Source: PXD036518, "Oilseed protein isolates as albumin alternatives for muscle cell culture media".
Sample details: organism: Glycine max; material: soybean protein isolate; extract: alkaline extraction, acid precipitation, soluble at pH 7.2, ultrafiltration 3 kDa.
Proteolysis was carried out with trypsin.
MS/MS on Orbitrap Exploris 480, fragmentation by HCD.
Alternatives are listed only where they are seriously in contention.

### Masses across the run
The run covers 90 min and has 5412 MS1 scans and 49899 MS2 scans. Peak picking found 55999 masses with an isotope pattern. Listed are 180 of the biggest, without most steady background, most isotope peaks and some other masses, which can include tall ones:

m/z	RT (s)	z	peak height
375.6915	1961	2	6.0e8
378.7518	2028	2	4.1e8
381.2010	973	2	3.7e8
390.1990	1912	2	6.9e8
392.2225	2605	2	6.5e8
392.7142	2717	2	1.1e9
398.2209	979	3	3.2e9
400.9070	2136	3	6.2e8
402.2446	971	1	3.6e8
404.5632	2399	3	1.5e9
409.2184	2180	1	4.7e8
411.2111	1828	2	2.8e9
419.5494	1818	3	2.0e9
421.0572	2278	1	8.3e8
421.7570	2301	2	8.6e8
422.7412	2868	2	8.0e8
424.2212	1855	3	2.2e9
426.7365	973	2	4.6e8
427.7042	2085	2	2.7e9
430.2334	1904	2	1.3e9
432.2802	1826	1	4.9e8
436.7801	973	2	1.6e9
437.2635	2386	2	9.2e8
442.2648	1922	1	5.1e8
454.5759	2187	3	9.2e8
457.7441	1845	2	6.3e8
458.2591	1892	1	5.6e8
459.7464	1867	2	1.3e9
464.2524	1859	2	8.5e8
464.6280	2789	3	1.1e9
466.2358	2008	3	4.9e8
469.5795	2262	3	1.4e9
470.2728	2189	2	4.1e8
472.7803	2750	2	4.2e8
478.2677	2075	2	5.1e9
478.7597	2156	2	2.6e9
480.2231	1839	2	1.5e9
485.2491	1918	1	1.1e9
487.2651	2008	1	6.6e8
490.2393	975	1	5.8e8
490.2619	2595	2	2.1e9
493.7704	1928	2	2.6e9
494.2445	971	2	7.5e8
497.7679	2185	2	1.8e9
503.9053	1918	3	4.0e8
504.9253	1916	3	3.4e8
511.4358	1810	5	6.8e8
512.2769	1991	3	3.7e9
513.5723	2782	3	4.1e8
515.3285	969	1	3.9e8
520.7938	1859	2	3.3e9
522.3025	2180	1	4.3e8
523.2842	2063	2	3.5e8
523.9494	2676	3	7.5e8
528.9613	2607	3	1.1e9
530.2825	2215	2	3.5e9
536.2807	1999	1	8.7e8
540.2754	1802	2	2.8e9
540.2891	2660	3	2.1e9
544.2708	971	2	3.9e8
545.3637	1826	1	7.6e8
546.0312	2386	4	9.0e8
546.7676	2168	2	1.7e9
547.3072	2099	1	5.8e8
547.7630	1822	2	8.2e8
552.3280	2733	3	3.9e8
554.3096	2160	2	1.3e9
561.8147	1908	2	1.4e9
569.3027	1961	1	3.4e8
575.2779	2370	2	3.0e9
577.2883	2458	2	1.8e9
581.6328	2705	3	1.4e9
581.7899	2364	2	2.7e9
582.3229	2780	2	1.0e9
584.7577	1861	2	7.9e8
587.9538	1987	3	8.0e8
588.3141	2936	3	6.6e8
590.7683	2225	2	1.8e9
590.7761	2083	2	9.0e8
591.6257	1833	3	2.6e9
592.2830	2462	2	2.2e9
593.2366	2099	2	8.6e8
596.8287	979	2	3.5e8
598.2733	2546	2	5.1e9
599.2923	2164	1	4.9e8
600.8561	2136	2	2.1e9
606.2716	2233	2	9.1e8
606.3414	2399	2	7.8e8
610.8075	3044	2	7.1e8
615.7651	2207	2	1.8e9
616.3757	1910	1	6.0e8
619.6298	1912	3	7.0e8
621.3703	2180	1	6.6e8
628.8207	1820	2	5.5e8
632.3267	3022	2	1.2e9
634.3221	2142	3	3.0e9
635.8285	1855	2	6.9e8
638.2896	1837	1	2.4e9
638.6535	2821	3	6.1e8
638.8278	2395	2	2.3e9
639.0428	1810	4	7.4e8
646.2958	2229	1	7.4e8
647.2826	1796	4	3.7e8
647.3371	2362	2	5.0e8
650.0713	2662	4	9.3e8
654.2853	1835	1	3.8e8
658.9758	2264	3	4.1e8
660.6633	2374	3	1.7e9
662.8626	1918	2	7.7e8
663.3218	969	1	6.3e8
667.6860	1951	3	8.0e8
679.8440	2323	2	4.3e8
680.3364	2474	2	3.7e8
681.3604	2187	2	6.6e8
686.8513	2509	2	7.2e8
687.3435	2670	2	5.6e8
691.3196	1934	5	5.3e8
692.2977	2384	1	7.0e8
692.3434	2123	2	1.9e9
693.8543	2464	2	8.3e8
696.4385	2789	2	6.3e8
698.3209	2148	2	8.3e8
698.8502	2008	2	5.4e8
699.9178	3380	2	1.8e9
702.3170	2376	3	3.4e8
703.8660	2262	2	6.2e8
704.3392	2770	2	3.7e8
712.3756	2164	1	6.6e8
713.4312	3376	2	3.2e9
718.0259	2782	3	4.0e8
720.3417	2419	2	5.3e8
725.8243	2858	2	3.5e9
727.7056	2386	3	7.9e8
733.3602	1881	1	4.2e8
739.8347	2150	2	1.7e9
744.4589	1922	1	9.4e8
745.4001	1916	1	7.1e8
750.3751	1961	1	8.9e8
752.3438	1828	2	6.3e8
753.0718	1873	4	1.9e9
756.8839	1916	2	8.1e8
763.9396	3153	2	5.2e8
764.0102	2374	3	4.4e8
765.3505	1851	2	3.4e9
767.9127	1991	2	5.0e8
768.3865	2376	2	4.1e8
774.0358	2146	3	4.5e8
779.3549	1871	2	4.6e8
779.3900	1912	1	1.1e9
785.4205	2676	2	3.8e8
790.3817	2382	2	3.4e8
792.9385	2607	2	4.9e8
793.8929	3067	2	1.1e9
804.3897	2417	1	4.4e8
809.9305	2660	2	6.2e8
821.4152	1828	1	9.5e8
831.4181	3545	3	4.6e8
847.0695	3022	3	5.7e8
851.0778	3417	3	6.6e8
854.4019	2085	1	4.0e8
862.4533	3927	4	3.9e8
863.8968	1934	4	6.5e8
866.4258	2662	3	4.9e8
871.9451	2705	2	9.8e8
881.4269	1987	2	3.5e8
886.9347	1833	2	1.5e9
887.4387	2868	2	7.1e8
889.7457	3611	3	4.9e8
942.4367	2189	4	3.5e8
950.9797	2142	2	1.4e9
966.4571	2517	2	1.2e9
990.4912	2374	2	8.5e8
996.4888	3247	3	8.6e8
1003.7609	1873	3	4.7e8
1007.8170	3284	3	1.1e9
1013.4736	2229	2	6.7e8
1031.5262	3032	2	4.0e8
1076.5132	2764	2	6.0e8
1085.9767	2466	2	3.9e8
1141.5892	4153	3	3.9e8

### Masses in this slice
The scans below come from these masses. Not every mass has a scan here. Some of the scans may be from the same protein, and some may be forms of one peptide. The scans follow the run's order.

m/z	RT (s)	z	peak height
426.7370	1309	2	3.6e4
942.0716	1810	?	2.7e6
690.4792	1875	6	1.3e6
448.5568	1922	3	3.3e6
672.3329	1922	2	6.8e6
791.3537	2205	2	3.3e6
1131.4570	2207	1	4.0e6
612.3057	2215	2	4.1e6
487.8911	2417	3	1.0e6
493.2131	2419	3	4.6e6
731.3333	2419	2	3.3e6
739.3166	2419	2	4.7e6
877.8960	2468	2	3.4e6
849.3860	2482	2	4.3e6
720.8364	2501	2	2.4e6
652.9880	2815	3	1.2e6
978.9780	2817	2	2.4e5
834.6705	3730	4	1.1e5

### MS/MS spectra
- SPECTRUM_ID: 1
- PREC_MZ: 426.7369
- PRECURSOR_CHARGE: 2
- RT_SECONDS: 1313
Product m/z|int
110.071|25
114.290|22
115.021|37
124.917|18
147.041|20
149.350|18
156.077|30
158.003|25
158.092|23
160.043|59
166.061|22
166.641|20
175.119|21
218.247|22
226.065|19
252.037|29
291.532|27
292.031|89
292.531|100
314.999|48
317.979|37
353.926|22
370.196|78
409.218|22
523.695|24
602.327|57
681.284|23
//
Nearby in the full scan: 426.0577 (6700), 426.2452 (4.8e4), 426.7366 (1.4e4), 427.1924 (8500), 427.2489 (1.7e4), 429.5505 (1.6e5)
Peptide call: unassigned

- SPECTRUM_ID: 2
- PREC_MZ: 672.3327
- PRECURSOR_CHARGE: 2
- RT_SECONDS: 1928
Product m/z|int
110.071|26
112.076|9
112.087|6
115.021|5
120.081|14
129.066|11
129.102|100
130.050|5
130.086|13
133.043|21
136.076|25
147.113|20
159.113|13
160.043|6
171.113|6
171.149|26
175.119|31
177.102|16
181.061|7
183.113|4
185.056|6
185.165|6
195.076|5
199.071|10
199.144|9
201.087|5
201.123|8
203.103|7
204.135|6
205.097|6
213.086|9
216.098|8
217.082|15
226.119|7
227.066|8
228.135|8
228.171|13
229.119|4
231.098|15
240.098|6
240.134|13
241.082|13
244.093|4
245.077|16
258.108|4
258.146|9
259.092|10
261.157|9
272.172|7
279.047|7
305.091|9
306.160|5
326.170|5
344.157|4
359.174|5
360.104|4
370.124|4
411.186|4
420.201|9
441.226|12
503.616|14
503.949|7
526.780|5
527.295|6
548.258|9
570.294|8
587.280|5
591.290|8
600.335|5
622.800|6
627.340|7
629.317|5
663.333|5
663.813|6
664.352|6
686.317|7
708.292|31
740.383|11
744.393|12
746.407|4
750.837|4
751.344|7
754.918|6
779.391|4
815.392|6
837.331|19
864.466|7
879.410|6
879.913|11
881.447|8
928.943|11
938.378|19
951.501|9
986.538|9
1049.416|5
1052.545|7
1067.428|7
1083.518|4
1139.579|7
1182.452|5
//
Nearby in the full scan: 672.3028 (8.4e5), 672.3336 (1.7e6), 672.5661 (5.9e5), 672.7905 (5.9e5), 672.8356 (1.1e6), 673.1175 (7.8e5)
Peptide call: VAYEHGSPLEGGK (0.99)
Matched peaks:
- 110.071: immonium H
- 129.102: y1-H2O
- 130.086: y1-NH3
- 136.076: immonium Y
- 147.113: y1
- 171.113: b2
- 204.135: y2
- 261.157: y3
- 441.226: y9^2+
- 587.280: y11^2+
- 600.335: y6
- 622.800: y12^2+
- 663.333: parent-H2O^2+
- 663.813: parent-NH3^2+
- 744.393: y8
- 881.447: y9
- 1083.518: b10

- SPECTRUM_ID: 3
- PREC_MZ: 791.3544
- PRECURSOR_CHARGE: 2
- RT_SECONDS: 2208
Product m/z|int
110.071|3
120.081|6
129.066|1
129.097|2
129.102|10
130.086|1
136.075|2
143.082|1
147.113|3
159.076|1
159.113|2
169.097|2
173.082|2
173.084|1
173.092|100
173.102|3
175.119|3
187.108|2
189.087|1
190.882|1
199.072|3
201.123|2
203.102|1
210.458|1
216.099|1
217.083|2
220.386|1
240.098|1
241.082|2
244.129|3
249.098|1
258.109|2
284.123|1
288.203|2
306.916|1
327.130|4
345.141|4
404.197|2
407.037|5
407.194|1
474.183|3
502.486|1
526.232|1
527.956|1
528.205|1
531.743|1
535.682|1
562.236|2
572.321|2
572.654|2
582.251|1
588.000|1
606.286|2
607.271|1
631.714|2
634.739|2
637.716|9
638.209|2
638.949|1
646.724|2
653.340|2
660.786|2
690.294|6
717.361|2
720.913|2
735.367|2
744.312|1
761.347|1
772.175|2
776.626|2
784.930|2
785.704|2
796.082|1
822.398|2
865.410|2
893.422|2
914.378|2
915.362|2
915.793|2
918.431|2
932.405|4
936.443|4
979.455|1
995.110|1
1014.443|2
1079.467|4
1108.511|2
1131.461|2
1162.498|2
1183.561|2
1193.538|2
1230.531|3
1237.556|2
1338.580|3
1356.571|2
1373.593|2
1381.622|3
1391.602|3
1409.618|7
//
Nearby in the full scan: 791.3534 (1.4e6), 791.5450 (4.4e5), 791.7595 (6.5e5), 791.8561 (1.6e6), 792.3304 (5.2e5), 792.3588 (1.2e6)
Peptide call: DTQEGGSKEFTTGAPG (0.90)
Matched peaks:
- 120.081: immonium F
- 129.066: internal-GA
- 159.076: internal-TG
- 169.097: internal-AP
- 173.092: y2
- 189.087: a2
- 199.072: b2-H2O
- 203.102: internal-TT
- 217.083: b2
- 240.098: internal-QE-H2O
- 244.129: y3
- 258.109: internal-QE
- 327.130: b3-H2O
- 345.141: b3
- 407.194: internal-FTTG
- 474.183: b4
- 582.251: b11-NH3^2+
- 660.786: b13-H2O^2+
- 761.347: y8-H2O
- 914.378: b9-H2O
- 915.362: b9-NH3
- 932.405: b9
- 1079.467: b10
- 1162.498: b11-H2O
- 1338.580: b13
- 1381.622: a14
- 1391.602: b14-H2O
- 1409.618: b14

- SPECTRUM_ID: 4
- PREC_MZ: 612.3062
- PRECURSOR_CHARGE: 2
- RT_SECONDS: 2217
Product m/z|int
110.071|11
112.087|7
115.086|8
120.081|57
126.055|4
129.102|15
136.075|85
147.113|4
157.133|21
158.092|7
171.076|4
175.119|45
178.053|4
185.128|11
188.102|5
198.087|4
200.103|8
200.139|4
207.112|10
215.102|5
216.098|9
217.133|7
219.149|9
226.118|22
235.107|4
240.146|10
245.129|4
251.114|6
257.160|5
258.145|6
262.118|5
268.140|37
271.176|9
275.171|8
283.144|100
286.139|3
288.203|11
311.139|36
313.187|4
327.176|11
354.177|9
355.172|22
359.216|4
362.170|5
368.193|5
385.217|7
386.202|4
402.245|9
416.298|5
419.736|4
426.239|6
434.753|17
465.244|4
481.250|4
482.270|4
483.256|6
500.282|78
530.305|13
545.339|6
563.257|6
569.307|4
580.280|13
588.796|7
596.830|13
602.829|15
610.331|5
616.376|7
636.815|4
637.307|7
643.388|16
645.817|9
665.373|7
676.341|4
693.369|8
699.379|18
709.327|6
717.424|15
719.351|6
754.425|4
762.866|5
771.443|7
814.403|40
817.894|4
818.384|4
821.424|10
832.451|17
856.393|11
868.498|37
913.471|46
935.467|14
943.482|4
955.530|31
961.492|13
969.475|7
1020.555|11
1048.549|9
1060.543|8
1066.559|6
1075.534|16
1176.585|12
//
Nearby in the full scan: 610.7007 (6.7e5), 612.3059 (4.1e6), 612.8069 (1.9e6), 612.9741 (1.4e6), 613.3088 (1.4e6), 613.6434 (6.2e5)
Peptide call: YFVDAQPQQK (0.99)
Matched peaks:
- 120.081: immonium F
- 129.102: y1-H2O
- 136.075: immonium Y
- 147.113: y1
- 257.160: y2-H2O
- 258.145: y2-NH3
- 275.171: y2
- 283.144: a2
- 286.139: internal-VDA
- 311.139: b2
- 354.177: internal-QPQ
- 362.170: internal-FVD
- 385.217: y3-H2O
- 386.202: y3-NH3
- 482.270: y4-H2O
- 483.256: y4-NH3
- 500.282: y4
- 699.379: y6
- 814.403: y7
- 913.471: y8
- 1060.543: y9

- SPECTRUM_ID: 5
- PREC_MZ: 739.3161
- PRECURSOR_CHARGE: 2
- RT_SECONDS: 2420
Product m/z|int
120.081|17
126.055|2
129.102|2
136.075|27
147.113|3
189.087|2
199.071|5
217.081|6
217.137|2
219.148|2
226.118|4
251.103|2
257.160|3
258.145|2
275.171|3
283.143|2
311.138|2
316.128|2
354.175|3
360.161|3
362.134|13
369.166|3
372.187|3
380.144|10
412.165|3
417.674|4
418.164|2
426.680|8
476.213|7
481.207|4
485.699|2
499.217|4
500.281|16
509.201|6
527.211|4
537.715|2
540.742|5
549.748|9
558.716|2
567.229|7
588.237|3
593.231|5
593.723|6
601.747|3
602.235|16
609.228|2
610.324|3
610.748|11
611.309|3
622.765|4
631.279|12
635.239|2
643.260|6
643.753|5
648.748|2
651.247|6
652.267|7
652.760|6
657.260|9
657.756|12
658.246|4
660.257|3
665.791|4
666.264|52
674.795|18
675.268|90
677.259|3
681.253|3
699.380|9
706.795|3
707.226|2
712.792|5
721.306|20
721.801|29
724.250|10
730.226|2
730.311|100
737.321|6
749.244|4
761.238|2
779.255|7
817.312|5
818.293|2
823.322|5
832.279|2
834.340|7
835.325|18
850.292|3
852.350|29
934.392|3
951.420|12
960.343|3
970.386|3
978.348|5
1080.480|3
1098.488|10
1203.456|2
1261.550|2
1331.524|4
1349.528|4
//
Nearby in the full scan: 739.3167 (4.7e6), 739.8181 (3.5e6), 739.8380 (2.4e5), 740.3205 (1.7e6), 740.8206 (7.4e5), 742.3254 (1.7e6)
Relative to scan 4, the neutral mass is about 254.02 Da heavier. Shared peaks include that scan's y1, y2, y4 and y6.
Peptide call: ESYFVDAQPQQK with a calcium ion in place of two protons (+37.947 Da) (unlocalised) (0.90)
Matched peaks:
- 120.081: immonium F
- 129.102: y1-H2O
- 136.075: immonium Y
- 147.113: y1
- 189.087: a2
- 199.071: b2-H2O
- 217.081: b2
- 226.118: internal-QP
- 251.103: internal-SY
- 257.160: y2-H2O
- 258.145: y2-NH3
- 275.171: y2
- 283.143: internal-YF-CO
- 311.138: internal-YF
- 354.175: internal-QPQ
- 362.134: b3-H2O
- 380.144: b3
- 417.674: y7-H2O^2+
- 418.164: y7-NH3^2+
- 426.680: y7^2+
- 476.213: y8^2+
- 499.217: a4
- 500.281: y4
- 509.201: b4-H2O
- 527.211: b4
- 540.742: y9-H2O^2+
- 549.748: y9^2+
- 611.309: y5-NH3
- 622.765: y10-NH3^2+
- 631.279: y10^2+
- 665.791: y11-H2O^2+
- 674.795: y11^2+
- 699.380: y6
- 730.311: parent-H2O^2+
- 761.238: b6-H2O
- 779.255: b6
- 832.279: b7-H2O
- 834.340: y7-H2O
- 835.325: y7-NH3
- 850.292: b7
- 852.350: y7
- 934.392: y8-NH3
- 951.420: y8
- 960.343: b8-H2O
- 978.348: b8
- 1080.480: y9-H2O
- 1098.488: y9
- 1203.456: b10
- 1261.550: y10
- 1331.524: b11

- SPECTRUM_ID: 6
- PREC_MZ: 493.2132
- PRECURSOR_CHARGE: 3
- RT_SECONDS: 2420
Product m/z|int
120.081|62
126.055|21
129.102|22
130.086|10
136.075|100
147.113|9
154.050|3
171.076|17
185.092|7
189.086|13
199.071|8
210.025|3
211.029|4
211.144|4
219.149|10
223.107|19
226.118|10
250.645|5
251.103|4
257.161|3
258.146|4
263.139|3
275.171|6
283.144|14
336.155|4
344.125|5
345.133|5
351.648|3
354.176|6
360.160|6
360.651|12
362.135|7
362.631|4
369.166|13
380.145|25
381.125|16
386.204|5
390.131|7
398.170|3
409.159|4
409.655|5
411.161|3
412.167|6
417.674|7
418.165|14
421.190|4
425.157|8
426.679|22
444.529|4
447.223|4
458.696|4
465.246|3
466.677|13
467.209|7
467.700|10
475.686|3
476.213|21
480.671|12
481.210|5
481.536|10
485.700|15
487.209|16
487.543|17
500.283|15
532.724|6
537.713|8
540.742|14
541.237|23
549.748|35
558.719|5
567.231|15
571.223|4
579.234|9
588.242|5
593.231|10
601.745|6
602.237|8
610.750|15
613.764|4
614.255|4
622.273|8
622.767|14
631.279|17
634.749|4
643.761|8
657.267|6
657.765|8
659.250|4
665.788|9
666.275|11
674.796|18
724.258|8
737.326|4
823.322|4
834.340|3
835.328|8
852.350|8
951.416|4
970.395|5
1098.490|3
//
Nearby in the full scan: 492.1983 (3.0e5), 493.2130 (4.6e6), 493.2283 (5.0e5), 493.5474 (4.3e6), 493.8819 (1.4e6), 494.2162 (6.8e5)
Same neutral mass and time as scan 5, whose y7, y7^2+, y8, y8^2+, y9, y9^2+, y10^2+ and y11^2+ are here too. So this is probably the same peptide, though this scan can't settle it alone.
Peptide call: unidentified

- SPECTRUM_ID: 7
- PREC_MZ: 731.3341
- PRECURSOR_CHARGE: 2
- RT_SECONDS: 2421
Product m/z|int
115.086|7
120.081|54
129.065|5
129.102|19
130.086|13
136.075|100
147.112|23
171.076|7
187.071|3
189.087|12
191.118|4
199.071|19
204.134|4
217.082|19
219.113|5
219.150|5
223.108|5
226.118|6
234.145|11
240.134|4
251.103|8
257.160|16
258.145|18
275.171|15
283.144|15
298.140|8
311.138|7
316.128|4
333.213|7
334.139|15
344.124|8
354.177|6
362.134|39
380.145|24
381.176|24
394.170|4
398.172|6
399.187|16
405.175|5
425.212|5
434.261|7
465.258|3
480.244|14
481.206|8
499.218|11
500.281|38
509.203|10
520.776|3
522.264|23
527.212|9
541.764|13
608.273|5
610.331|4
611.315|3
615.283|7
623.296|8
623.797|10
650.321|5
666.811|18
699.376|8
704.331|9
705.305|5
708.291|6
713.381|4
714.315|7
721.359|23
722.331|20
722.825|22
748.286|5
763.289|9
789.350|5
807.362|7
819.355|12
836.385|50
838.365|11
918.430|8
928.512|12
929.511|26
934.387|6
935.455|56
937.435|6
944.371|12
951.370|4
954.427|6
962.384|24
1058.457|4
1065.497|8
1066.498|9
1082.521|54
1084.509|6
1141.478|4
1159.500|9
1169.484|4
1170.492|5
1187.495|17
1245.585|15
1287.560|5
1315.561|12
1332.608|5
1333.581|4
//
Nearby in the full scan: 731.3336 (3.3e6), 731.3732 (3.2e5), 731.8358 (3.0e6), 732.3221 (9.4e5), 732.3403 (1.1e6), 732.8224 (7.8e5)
Relative to scan 5, the neutral mass is about 15.96 Da lighter. The peaks in common include that scan's b2, b3, b4, y1, y2, y4 and y6. Moved by the same mass: that scan's b6 to 763.289, b8 to 962.384, b10 to 1187.495, b11 to 1315.561, y7 to 836.385.
Peptide call: ESYFVDAQPQQK with a sodium ion in place of a proton (+21.982 Da); the site is not settled (0.90)
Matched peaks:
- 120.081: immonium F
- 129.102: y1-H2O
- 130.086: y1-NH3
- 136.075: immonium Y
- 147.112: y1
- 189.087: a2
- 199.071: b2-H2O
- 217.082: b2
- 223.108: internal-SY-CO
- 226.118: internal-QP
- 251.103: internal-SY
- 257.160: y2-H2O
- 258.145: y2-NH3
- 275.171: y2
- 283.144: internal-YF-CO
- 311.138: internal-YF
- 354.177: internal-QPQ
- 362.134: b3-H2O
- 380.145: b3
- 398.172: internal-SYF
- 425.212: internal-AQPQ
- 499.218: a4
- 500.281: y4
- 509.203: b4-H2O
- 527.212: b4
- 541.764: y9^2+
- 608.273: b5-H2O
- 611.315: y5-NH3
- 623.296: y10^2+
- 623.797: y10^2+ 13C
- 666.811: y11^2+
- 699.376: y6
- 722.331: parent-H2O^2+
- 722.825: parent-NH3^2+
- 763.289: b6
- 819.355: y7-NH3
- 836.385: y7
- 918.430: y8-NH3
- 934.387: a8
- 935.455: y8
- 944.371: b8-H2O
- 962.384: b8
- 1065.497: y9-NH3
- 1066.498: y9-NH3 13C
- 1082.521: y9
- 1159.500: a10
- 1169.484: b10-H2O
- 1170.492: b10-H2O 13C
- 1187.495: b10
- 1245.585: y10
- 1287.560: a11
- 1315.561: b11
- 1332.608: y11

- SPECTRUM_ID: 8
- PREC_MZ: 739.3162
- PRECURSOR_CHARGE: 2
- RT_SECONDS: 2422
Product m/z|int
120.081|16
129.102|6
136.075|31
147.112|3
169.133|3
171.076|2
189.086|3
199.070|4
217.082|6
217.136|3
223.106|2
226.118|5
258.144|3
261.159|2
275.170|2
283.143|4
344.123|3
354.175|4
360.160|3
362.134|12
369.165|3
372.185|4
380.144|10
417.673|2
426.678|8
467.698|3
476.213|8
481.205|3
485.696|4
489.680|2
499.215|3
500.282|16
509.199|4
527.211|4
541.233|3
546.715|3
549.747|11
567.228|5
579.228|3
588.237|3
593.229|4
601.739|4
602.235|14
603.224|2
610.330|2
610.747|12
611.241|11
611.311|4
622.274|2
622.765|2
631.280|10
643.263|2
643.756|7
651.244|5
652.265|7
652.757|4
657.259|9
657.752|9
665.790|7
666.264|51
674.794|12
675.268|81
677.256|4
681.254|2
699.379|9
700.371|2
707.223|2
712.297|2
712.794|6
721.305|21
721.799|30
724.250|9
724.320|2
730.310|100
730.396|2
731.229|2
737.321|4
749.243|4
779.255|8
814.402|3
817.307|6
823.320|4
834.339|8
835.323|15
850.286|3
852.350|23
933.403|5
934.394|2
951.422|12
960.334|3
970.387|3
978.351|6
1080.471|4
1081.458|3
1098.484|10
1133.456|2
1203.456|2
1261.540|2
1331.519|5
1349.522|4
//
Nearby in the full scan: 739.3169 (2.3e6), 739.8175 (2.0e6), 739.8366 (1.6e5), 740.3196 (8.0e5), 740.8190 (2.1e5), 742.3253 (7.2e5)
Same precursor as scan 5 and at about the same time. Shared peaks include that scan's y7^2+, y8, y8^2+, y9, y9^2+, y10, y10^2+ and y11^2+.
Peptide call: ESYFVDAQPQQK with a calcium ion in place of two protons (+37.947 Da) (unlocalised) (0.90)
Matched peaks:
- 120.081: immonium F
- 129.102: y1-H2O
- 136.075: immonium Y
- 147.112: y1
- 189.086: a2
- 199.070: b2-H2O
- 217.082: b2
- 226.118: internal-QP
- 258.144: y2-NH3
- 275.170: y2
- 354.175: internal-QPQ
- 362.134: b3-H2O
- 380.144: b3
- 417.673: y7-H2O^2+
- 426.678: y7^2+
- 467.698: y8-NH3^2+
- 476.213: y8^2+
- 499.215: a4
- 500.282: y4
- 509.199: b4-H2O
- 527.211: b4
- 541.233: y9-NH3^2+
- 549.747: y9^2+
- 611.311: y5-NH3
- 622.274: y10-H2O^2+
- 622.765: y10-NH3^2+
- 631.280: y10^2+
- 665.790: y11-H2O^2+
- 674.794: y11^2+
- 699.379: y6
- 730.310: parent-H2O^2+
- 779.255: b6
- 834.339: y7-H2O
- 835.323: y7-NH3
- 850.286: b7
- 852.350: y7
- 933.403: y8-H2O
- 934.394: y8-NH3
- 951.422: y8
- 960.334: b8-H2O
- 978.351: b8
- 1080.471: y9-H2O
- 1081.458: y9-NH3
- 1098.484: y9
- 1203.456: b10
- 1261.540: y10
- 1331.519: b11

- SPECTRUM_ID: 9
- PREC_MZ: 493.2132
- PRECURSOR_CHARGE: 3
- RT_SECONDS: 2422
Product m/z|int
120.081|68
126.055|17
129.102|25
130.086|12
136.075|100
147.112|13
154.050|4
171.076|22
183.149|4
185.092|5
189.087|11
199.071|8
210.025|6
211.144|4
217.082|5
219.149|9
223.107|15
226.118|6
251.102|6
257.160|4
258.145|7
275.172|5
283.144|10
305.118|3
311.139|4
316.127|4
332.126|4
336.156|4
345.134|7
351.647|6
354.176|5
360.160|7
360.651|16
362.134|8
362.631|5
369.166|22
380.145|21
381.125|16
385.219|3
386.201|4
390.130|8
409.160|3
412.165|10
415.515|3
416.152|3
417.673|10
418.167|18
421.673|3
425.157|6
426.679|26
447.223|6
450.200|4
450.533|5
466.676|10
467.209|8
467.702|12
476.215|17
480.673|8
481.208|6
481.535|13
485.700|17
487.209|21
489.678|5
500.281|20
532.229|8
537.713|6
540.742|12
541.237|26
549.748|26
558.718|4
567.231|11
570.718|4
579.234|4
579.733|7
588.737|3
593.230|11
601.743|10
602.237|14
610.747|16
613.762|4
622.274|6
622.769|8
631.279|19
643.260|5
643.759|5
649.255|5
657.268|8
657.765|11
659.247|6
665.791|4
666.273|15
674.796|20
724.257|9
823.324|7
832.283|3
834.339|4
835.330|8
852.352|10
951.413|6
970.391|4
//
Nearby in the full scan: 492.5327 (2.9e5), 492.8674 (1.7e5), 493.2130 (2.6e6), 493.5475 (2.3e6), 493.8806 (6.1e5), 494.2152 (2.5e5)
Same neutral mass as scan 8, at another charge and at about the same time. Recurring here: that scan's y4, y7, y7^2+, y8, y8^2+, y9^2+, y10^2+ and y11^2+.
Peptide call: ESYFVDAQPQQK with a calcium ion in place of two protons (+37.947 Da); the site is not settled (0.90)
Matched peaks:
- 120.081: immonium F
- 129.102: y1-H2O
- 130.086: y1-NH3
- 136.075: immonium Y
- 147.112: y1
- 189.087: a2
- 199.071: b2-H2O
- 217.082: b2
- 223.107: internal-SY-CO
- 226.118: internal-QP
- 251.102: internal-SY
- 257.160: y2-H2O
- 258.145: y2-NH3
- 275.172: y2
- 283.144: internal-YF-CO
- 311.139: internal-YF
- 354.176: internal-QPQ
- 362.134: b3-H2O
- 380.145: b3
- 385.219: y3-H2O
- 386.201: y3-NH3
- 417.673: y7-H2O^2+
- 418.167: y7-NH3^2+
- 426.679: y7^2+
- 450.200: y11^3+
- 450.533: y11^3+ 13C
- 467.209: y8-H2O^2+
- 467.702: y8-NH3^2+
- 476.215: y8^2+
- 487.209: parent-H2O^3+
- 500.281: y4
- 540.742: y9-H2O^2+
- 541.237: y9-NH3^2+
- 549.748: y9^2+
- 622.274: y10-H2O^2+
- 622.769: y10-NH3^2+
- 631.279: y10^2+
- 665.791: y11-H2O^2+
- 674.796: y11^2+
- 832.283: b7-H2O
- 834.339: y7-H2O
- 835.330: y7-NH3
- 852.352: y7
- 951.413: y8

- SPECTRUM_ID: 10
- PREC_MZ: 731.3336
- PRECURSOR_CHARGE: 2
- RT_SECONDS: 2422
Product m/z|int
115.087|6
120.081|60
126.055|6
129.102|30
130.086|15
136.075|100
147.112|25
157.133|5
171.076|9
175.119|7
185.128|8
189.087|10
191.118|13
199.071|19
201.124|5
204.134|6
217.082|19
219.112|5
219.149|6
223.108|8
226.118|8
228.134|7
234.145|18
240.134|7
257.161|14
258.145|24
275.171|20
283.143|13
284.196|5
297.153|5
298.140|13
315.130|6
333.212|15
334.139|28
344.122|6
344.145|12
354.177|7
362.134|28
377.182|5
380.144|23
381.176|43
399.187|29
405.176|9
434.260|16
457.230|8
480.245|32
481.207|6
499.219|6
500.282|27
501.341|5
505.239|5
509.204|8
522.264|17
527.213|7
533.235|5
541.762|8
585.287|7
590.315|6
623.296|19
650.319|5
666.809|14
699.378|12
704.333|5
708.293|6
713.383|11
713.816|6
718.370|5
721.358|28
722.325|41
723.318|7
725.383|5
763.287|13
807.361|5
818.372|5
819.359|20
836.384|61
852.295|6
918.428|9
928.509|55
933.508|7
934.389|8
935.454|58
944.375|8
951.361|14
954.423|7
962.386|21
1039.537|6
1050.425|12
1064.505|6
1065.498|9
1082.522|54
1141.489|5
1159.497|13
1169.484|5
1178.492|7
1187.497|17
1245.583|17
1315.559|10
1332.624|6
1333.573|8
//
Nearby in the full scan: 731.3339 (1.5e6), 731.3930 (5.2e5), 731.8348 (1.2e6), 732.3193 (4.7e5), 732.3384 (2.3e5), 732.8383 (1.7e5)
Same precursor as scan 7 and at about the same time. The peaks in common include scan 7's y7, y8, y9, y9^2+, y10, y10^2+, y11 and y11^2+.
Peptide call: ESYFVDAQPQQK, carrying a sodium ion in place of a proton (+21.982 Da) at an undetermined site (0.90)
Matched peaks:
- 120.081: immonium F
- 129.102: y1-H2O
- 130.086: y1-NH3
- 136.075: immonium Y
- 147.112: y1
- 189.087: a2
- 199.071: b2-H2O
- 217.082: b2
- 226.118: internal-QP
- 257.161: y2-H2O
- 258.145: y2-NH3
- 275.171: y2
- 297.153: internal-AQP
- 354.177: internal-QPQ
- 362.134: b3-H2O
- 380.144: b3
- 499.219: a4
- 500.282: y4
- 509.204: b4-H2O
- 527.213: b4
- 541.762: y9^2+
- 623.296: y10^2+
- 666.809: y11^2+
- 699.378: y6
- 722.325: parent-H2O^2+
- 763.287: b6
- 818.372: y7-H2O
- 819.359: y7-NH3
- 836.384: y7
- 918.428: y8-NH3
- 934.389: a8
- 935.454: y8
- 944.375: b8-H2O
- 962.386: b8
- 1064.505: y9-H2O
- 1065.498: y9-NH3
- 1082.522: y9
- 1159.497: a10
- 1169.484: b10-H2O
- 1187.497: b10
- 1245.583: y10
- 1315.559: b11
- 1332.624: y11

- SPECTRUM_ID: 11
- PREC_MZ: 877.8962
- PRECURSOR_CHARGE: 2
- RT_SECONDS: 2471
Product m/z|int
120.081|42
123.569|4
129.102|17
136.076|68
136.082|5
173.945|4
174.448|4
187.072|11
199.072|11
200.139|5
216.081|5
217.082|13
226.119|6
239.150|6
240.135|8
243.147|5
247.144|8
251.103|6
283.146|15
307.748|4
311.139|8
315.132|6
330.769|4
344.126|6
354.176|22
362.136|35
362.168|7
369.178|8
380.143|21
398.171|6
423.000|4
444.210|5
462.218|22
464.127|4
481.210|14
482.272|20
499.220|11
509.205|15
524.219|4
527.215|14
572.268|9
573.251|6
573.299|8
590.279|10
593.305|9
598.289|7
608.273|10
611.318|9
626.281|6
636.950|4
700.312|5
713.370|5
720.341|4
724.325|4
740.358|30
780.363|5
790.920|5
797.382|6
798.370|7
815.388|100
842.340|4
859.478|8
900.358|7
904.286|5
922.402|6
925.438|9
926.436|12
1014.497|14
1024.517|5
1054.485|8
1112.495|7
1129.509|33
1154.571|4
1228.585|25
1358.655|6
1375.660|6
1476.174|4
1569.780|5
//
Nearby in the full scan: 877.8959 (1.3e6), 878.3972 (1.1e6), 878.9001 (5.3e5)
Relative to scan 8, this peptide measures about 277.16 Da heavier. Recurring here: that scan's b2, b3 and b4. Shifted by that mass: that scan's y7 to 1129.509 (y10 here), y8 to 1228.585 (y11 here), y9 to 1375.660 (y12 here).
Peptide call: ESYFVDAQPQQKEEG (0.99)
Matched peaks:
- 120.081: immonium F
- 136.076: immonium Y
- 187.072: y2-H2O
- 199.072: b2-H2O
- 217.082: b2
- 226.119: internal-QP
- 247.144: internal-FV
- 251.103: internal-SY
- 283.146: internal-YF-CO
- 311.139: internal-YF
- 315.132: internal-DAQ
- 354.176: internal-QPQ
- 362.136: b3-H2O
- 380.143: b3
- 398.171: internal-SYF
- 444.210: y4-H2O
- 462.218: y4
- 482.272: internal-PQQK
- 499.220: a4
- 509.205: b4-H2O
- 527.215: b4
- 572.268: y5-H2O
- 573.251: y5-NH3
- 590.279: y5
- 598.289: a5
- 608.273: b5-H2O
- 611.318: internal-PQQKE
- 626.281: b5
- 740.358: internal-PQQKEE
- 797.382: y7-H2O
- 798.370: y7-NH3
- 815.388: y7
- 922.402: b8-H2O
- 925.438: y8-H2O
- 926.436: y8-NH3
- 1014.497: y9
- 1112.495: y10-NH3
- 1129.509: y10
- 1228.585: y11
- 1375.660: y12

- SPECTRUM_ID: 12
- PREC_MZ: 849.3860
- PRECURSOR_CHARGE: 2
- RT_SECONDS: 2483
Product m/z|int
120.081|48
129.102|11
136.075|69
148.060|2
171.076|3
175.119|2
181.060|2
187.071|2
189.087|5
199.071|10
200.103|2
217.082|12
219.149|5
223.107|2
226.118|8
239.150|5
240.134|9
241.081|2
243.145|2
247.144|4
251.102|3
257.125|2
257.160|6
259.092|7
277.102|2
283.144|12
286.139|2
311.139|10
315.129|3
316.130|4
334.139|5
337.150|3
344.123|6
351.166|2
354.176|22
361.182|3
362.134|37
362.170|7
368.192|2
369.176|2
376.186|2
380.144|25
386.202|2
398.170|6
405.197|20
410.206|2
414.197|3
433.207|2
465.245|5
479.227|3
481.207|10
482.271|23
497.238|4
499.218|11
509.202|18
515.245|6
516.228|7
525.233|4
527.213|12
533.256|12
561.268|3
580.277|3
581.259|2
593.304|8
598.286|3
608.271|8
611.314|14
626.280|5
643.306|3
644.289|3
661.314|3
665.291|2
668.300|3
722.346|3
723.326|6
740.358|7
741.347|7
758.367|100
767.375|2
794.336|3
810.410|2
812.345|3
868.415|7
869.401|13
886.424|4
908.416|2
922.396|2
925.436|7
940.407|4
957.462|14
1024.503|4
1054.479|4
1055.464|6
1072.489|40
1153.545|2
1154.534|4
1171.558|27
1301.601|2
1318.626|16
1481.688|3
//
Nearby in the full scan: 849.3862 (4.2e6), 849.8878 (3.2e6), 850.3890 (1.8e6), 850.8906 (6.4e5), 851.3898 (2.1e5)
Against scan 11, this peptide measures about 57.02 Da lighter. Shared peaks include scan 11's b2, b3, b4 and b5. Shifted by that mass: that scan's y4 to 405.197 (y3 here), y5 to 533.256 (y4 here), y7 to 758.367 (y6 here), y9 to 957.462 (y8 here), y10 to 1072.489 (y9 here).
Peptide call: ESYFVDAQPQQKEE (0.99)
Matched peaks:
- 120.081: immonium F
- 136.075: immonium Y
- 148.060: y1
- 187.071: internal-DA
- 189.087: a2
- 199.071: b2-H2O
- 200.103: internal-AQ
- 217.082: b2
- 219.149: internal-FV-CO
- 223.107: internal-SY-CO
- 226.118: internal-QP
- 247.144: internal-FV
- 251.102: internal-SY
- 257.125: internal-QQ
- 257.160: internal-QK
- 259.092: y2-H2O
- 277.102: y2
- 283.144: internal-YF-CO
- 286.139: internal-VDA
- 311.139: internal-YF
- 315.129: internal-DAQ
- 354.176: internal-QPQ
- 362.134: b3-H2O
- 362.170: internal-FVD
- 368.192: internal-QKE-H2O
- 380.144: b3
- 386.202: internal-QKE
- 398.170: internal-SYF
- 405.197: y3
- 410.206: internal-YFV
- 414.197: internal-VDAQ
- 433.207: internal-FVDA
- 482.271: internal-PQQK
- 497.238: internal-SYFV
- 499.218: a4
- 509.202: b4-H2O
- 515.245: y4-H2O
- 516.228: y4-NH3
- 525.233: internal-YFVD
- 527.213: b4
- 533.256: y4
- 598.286: a5
- 608.271: b5-H2O
- 611.314: internal-PQQKE
- 626.280: b5
- 643.306: y5-H2O
- 644.289: y5-NH3
- 661.314: y5
- 740.358: y6-H2O
- 741.347: y12^2+
- 758.367: y6
- 794.336: b7-H2O
- 812.345: b7
- 868.415: y7-H2O
- 869.401: y7-NH3
- 886.424: y7
- 922.396: b8-H2O
- 940.407: b8
- 957.462: y8
- 1054.479: y9-H2O
- 1055.464: y9-NH3
- 1072.489: y9
- 1153.545: y10-H2O
- 1154.534: y10-NH3
- 1171.558: y10
- 1301.601: y11-NH3
- 1318.626: y11
- 1481.688: y12

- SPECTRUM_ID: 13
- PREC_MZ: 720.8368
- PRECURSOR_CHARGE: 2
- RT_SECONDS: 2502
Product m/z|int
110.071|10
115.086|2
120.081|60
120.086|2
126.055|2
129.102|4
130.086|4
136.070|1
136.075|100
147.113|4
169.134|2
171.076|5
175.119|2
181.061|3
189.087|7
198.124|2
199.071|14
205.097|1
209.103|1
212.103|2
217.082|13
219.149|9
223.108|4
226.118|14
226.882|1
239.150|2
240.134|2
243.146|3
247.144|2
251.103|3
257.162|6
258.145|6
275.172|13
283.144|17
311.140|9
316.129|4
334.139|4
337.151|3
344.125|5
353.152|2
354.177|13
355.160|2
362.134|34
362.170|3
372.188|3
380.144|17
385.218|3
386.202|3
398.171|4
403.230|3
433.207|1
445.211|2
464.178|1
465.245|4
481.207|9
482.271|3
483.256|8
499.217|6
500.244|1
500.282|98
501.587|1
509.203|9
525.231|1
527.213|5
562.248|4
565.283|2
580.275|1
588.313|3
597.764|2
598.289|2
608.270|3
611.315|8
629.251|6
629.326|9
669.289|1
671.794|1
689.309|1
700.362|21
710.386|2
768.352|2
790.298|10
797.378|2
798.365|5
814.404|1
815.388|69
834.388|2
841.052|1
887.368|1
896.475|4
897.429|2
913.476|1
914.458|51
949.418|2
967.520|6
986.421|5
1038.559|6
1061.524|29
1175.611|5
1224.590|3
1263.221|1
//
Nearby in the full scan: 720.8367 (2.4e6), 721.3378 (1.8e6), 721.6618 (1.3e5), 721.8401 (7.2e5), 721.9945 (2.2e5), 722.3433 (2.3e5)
Against scan 10, the neutral mass is about 20.99 Da lighter. The peaks in common include scan 10's b2, b3, b4, y1, y2 and y4. Shifted by that mass: scan 10's y7 to 815.388, y8 to 914.458, y9 to 1061.524, y10 to 1224.590.
Peptide call: ESYFVDAQ(+0.98)PQQK (0.99)
Matched peaks:
- 120.081: immonium F
- 129.102: y1-H2O
- 130.086: y1-NH3
- 136.075: immonium Y
- 147.113: y1
- 189.087: a2
- 198.124: internal-PQ-CO
- 199.071: b2-H2O
- 217.082: b2
- 219.149: internal-FV-CO
- 223.108: internal-SY-CO
- 226.118: internal-PQ
- 247.144: internal-FV
- 251.103: internal-SY
- 257.162: y2-H2O
- 258.145: y2-NH3
- 275.172: y2
- 283.144: internal-YF-CO
- 311.140: internal-YF
- 354.177: internal-PQQ
- 355.160: internal-Q(+0.98)PQ
- 362.134: b3-H2O
- 362.170: internal-FVD
- 380.144: b3
- 385.218: y3-H2O
- 386.202: y3-NH3
- 398.171: internal-SYF
- 403.230: y3
- 433.207: internal-FVDA
- 482.271: y4-H2O
- 483.256: y4-NH3
- 499.217: a4
- 500.282: y4
- 509.203: b4-H2O
- 525.231: internal-YFVD
- 527.213: b4
- 608.270: b5-H2O
- 629.326: y5
- 700.362: y6
- 797.378: y7-H2O
- 798.365: y7-NH3
- 815.388: y7
- 897.429: y8-NH3
- 914.458: y8
- 1061.524: y9
- 1224.590: y10

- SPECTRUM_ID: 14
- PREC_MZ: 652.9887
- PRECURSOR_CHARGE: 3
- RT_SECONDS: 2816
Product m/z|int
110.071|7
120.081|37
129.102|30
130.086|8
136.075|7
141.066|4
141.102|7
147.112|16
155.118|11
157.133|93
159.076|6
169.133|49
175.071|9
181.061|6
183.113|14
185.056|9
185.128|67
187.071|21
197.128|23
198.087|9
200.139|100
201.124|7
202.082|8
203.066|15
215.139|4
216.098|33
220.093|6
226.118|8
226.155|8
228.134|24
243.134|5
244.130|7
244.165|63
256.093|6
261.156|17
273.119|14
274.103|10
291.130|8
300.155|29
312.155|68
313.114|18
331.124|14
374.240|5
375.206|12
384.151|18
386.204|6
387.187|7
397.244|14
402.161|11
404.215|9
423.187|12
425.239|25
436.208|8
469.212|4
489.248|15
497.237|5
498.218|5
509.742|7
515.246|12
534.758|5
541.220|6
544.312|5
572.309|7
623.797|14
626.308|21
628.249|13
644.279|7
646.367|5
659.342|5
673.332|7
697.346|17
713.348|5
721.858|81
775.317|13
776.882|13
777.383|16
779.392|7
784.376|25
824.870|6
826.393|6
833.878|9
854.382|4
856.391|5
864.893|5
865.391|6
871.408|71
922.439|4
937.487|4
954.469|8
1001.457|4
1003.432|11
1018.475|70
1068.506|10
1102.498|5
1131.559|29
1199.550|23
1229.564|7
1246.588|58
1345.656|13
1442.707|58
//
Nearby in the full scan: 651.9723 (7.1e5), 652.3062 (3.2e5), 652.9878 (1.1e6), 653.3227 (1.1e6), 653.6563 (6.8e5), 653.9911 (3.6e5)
Peptide call: IADSQPVDLFSSAHNMPK (0.99)
Matched peaks:
- 110.071: immonium H
- 120.081: immonium F
- 129.102: y1-H2O
- 130.086: y1-NH3
- 141.066: internal-SA-H2O
- 147.112: y1
- 157.133: a2
- 159.076: internal-SA
- 169.133: internal-PV-CO
- 175.071: internal-SS
- 185.056: internal-DS-H2O
- 185.128: b2
- 187.071: internal-AD
- 197.128: internal-PV
- 198.087: internal-SQ-H2O
- 203.066: internal-DS
- 216.098: internal-SQ
- 226.118: internal-QP
- 226.155: y2-H2O
- 244.165: y2
- 256.093: internal-ADS-H2O
- 274.103: internal-ADS
- 300.155: b3
- 312.155: internal-PVD
- 313.114: internal-DSQ-H2O
- 331.124: internal-DSQ
- 375.206: y3
- 387.187: b4
- 402.161: internal-ADSQ
- 425.239: internal-PVDL
- 436.208: y8^2+
- 489.248: y4
- 497.237: b5-H2O
- 498.218: b5-NH3
- 509.742: y9^2+
- 515.246: b5
- 572.309: internal-PVDLF
- 623.797: y11^2+
- 626.308: y5
- 659.342: internal-PVDLFS
- 673.332: y12^2+
- 697.346: y6
- 713.348: y13-NH3^2+
- 721.858: y13^2+
- 776.882: y14-H2O^2+
- 777.383: y14-H2O^2+ 13C
- 784.376: y7
- 826.393: b8
- 854.382: y8-NH3
- 871.408: y8
- 922.439: y17^2+
- 1001.457: y9-NH3
- 1018.475: y9
- 1131.559: y10
- 1229.564: y11-NH3
- 1246.588: y11
- 1345.656: y12
- 1442.707: y13

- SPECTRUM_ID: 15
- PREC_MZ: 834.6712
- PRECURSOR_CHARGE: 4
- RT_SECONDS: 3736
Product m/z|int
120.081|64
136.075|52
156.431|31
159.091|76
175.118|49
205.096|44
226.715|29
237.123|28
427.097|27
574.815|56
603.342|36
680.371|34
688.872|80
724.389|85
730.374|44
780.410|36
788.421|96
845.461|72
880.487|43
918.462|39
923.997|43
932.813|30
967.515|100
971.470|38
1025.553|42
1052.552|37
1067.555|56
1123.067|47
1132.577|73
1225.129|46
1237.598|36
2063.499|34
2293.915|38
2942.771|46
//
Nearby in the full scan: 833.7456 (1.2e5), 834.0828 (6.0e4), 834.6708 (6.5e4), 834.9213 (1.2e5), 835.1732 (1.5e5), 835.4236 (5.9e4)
Peptide call: GFGFITYTSVEEASSAIQALDGQDLHGRPIR (0.90)
Matched peaks:
- 120.081: immonium F
- 136.075: immonium Y
- 175.118: y1
- 205.096: b2
- 574.815: y10^2+
- 688.872: y12^2+
- 724.389: y13^2+
- 788.421: y14^2+
- 880.487: y16^2+
- 923.997: y17^2+
- 967.515: y18^2+
- 1067.555: y20^2+
- 1123.067: y21-H2O^2+
- 1225.129: y23^2+

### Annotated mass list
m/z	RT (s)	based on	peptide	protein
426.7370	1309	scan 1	no label	-
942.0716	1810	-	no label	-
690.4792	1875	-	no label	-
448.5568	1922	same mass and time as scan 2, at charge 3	VAYEHGSPLEGGK	PM28
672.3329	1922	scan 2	VAYEHGSPLEGGK	PM28
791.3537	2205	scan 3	DTQEGGSKEFTTGAPG	PM28
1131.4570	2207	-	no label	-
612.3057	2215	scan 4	YFVDAQPQQK	CG-1 (or a close relative)
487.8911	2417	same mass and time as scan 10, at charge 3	ESYFVDAQPQQK and a sodium ion in place of a proton (+21.982 Da), position not fixed by the fragments	CG-1 (or a close relative)
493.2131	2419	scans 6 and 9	ESYFVDAQPQQK plus a calcium ion in place of two protons (+37.947 Da), site not determined	CG-1 (or a close relative)
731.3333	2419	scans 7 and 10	ESYFVDAQPQQK with a sodium ion in place of a proton (+21.982 Da) (unlocalised)	CG-1 (or a close relative)
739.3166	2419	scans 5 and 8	ESYFVDAQPQQK + a calcium ion in place of two protons (+37.947 Da) (site open)	CG-1 (or a close relative)
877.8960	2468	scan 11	ESYFVDAQPQQKEEG	CG-1 (or a close relative)
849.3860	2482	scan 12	ESYFVDAQPQQKEE	CG-1 (or a close relative)
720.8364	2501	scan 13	ESYFVDAQ(+0.98)PQQK	CG-1 (or a close relative)
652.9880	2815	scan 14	IADSQPVDLFSSAHNMPK	PM28
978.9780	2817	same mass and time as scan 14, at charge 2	IADSQPVDLFSSAHNMPK	PM28
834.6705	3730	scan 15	GFGFITYTSVEEASSAIQALDGQDLHGRPIR	RRM domain-containing protein (C6TJN7)

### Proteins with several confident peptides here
- Scans 2, 3 and 14: 3 peptides of Seed maturation protein PM28 (PM28, Q9XES8). These scans cover residues 25-55 and 74-89 of its 89 residues.
- Scans 4, 5, 7, 8, 9, 10, 11, 12 and 13: 4 peptides of Beta-conglycinin alpha' subunit (CG-1, P11827). These scans cover residues 591-605 of its 621 residues. Each could also come from a close relative.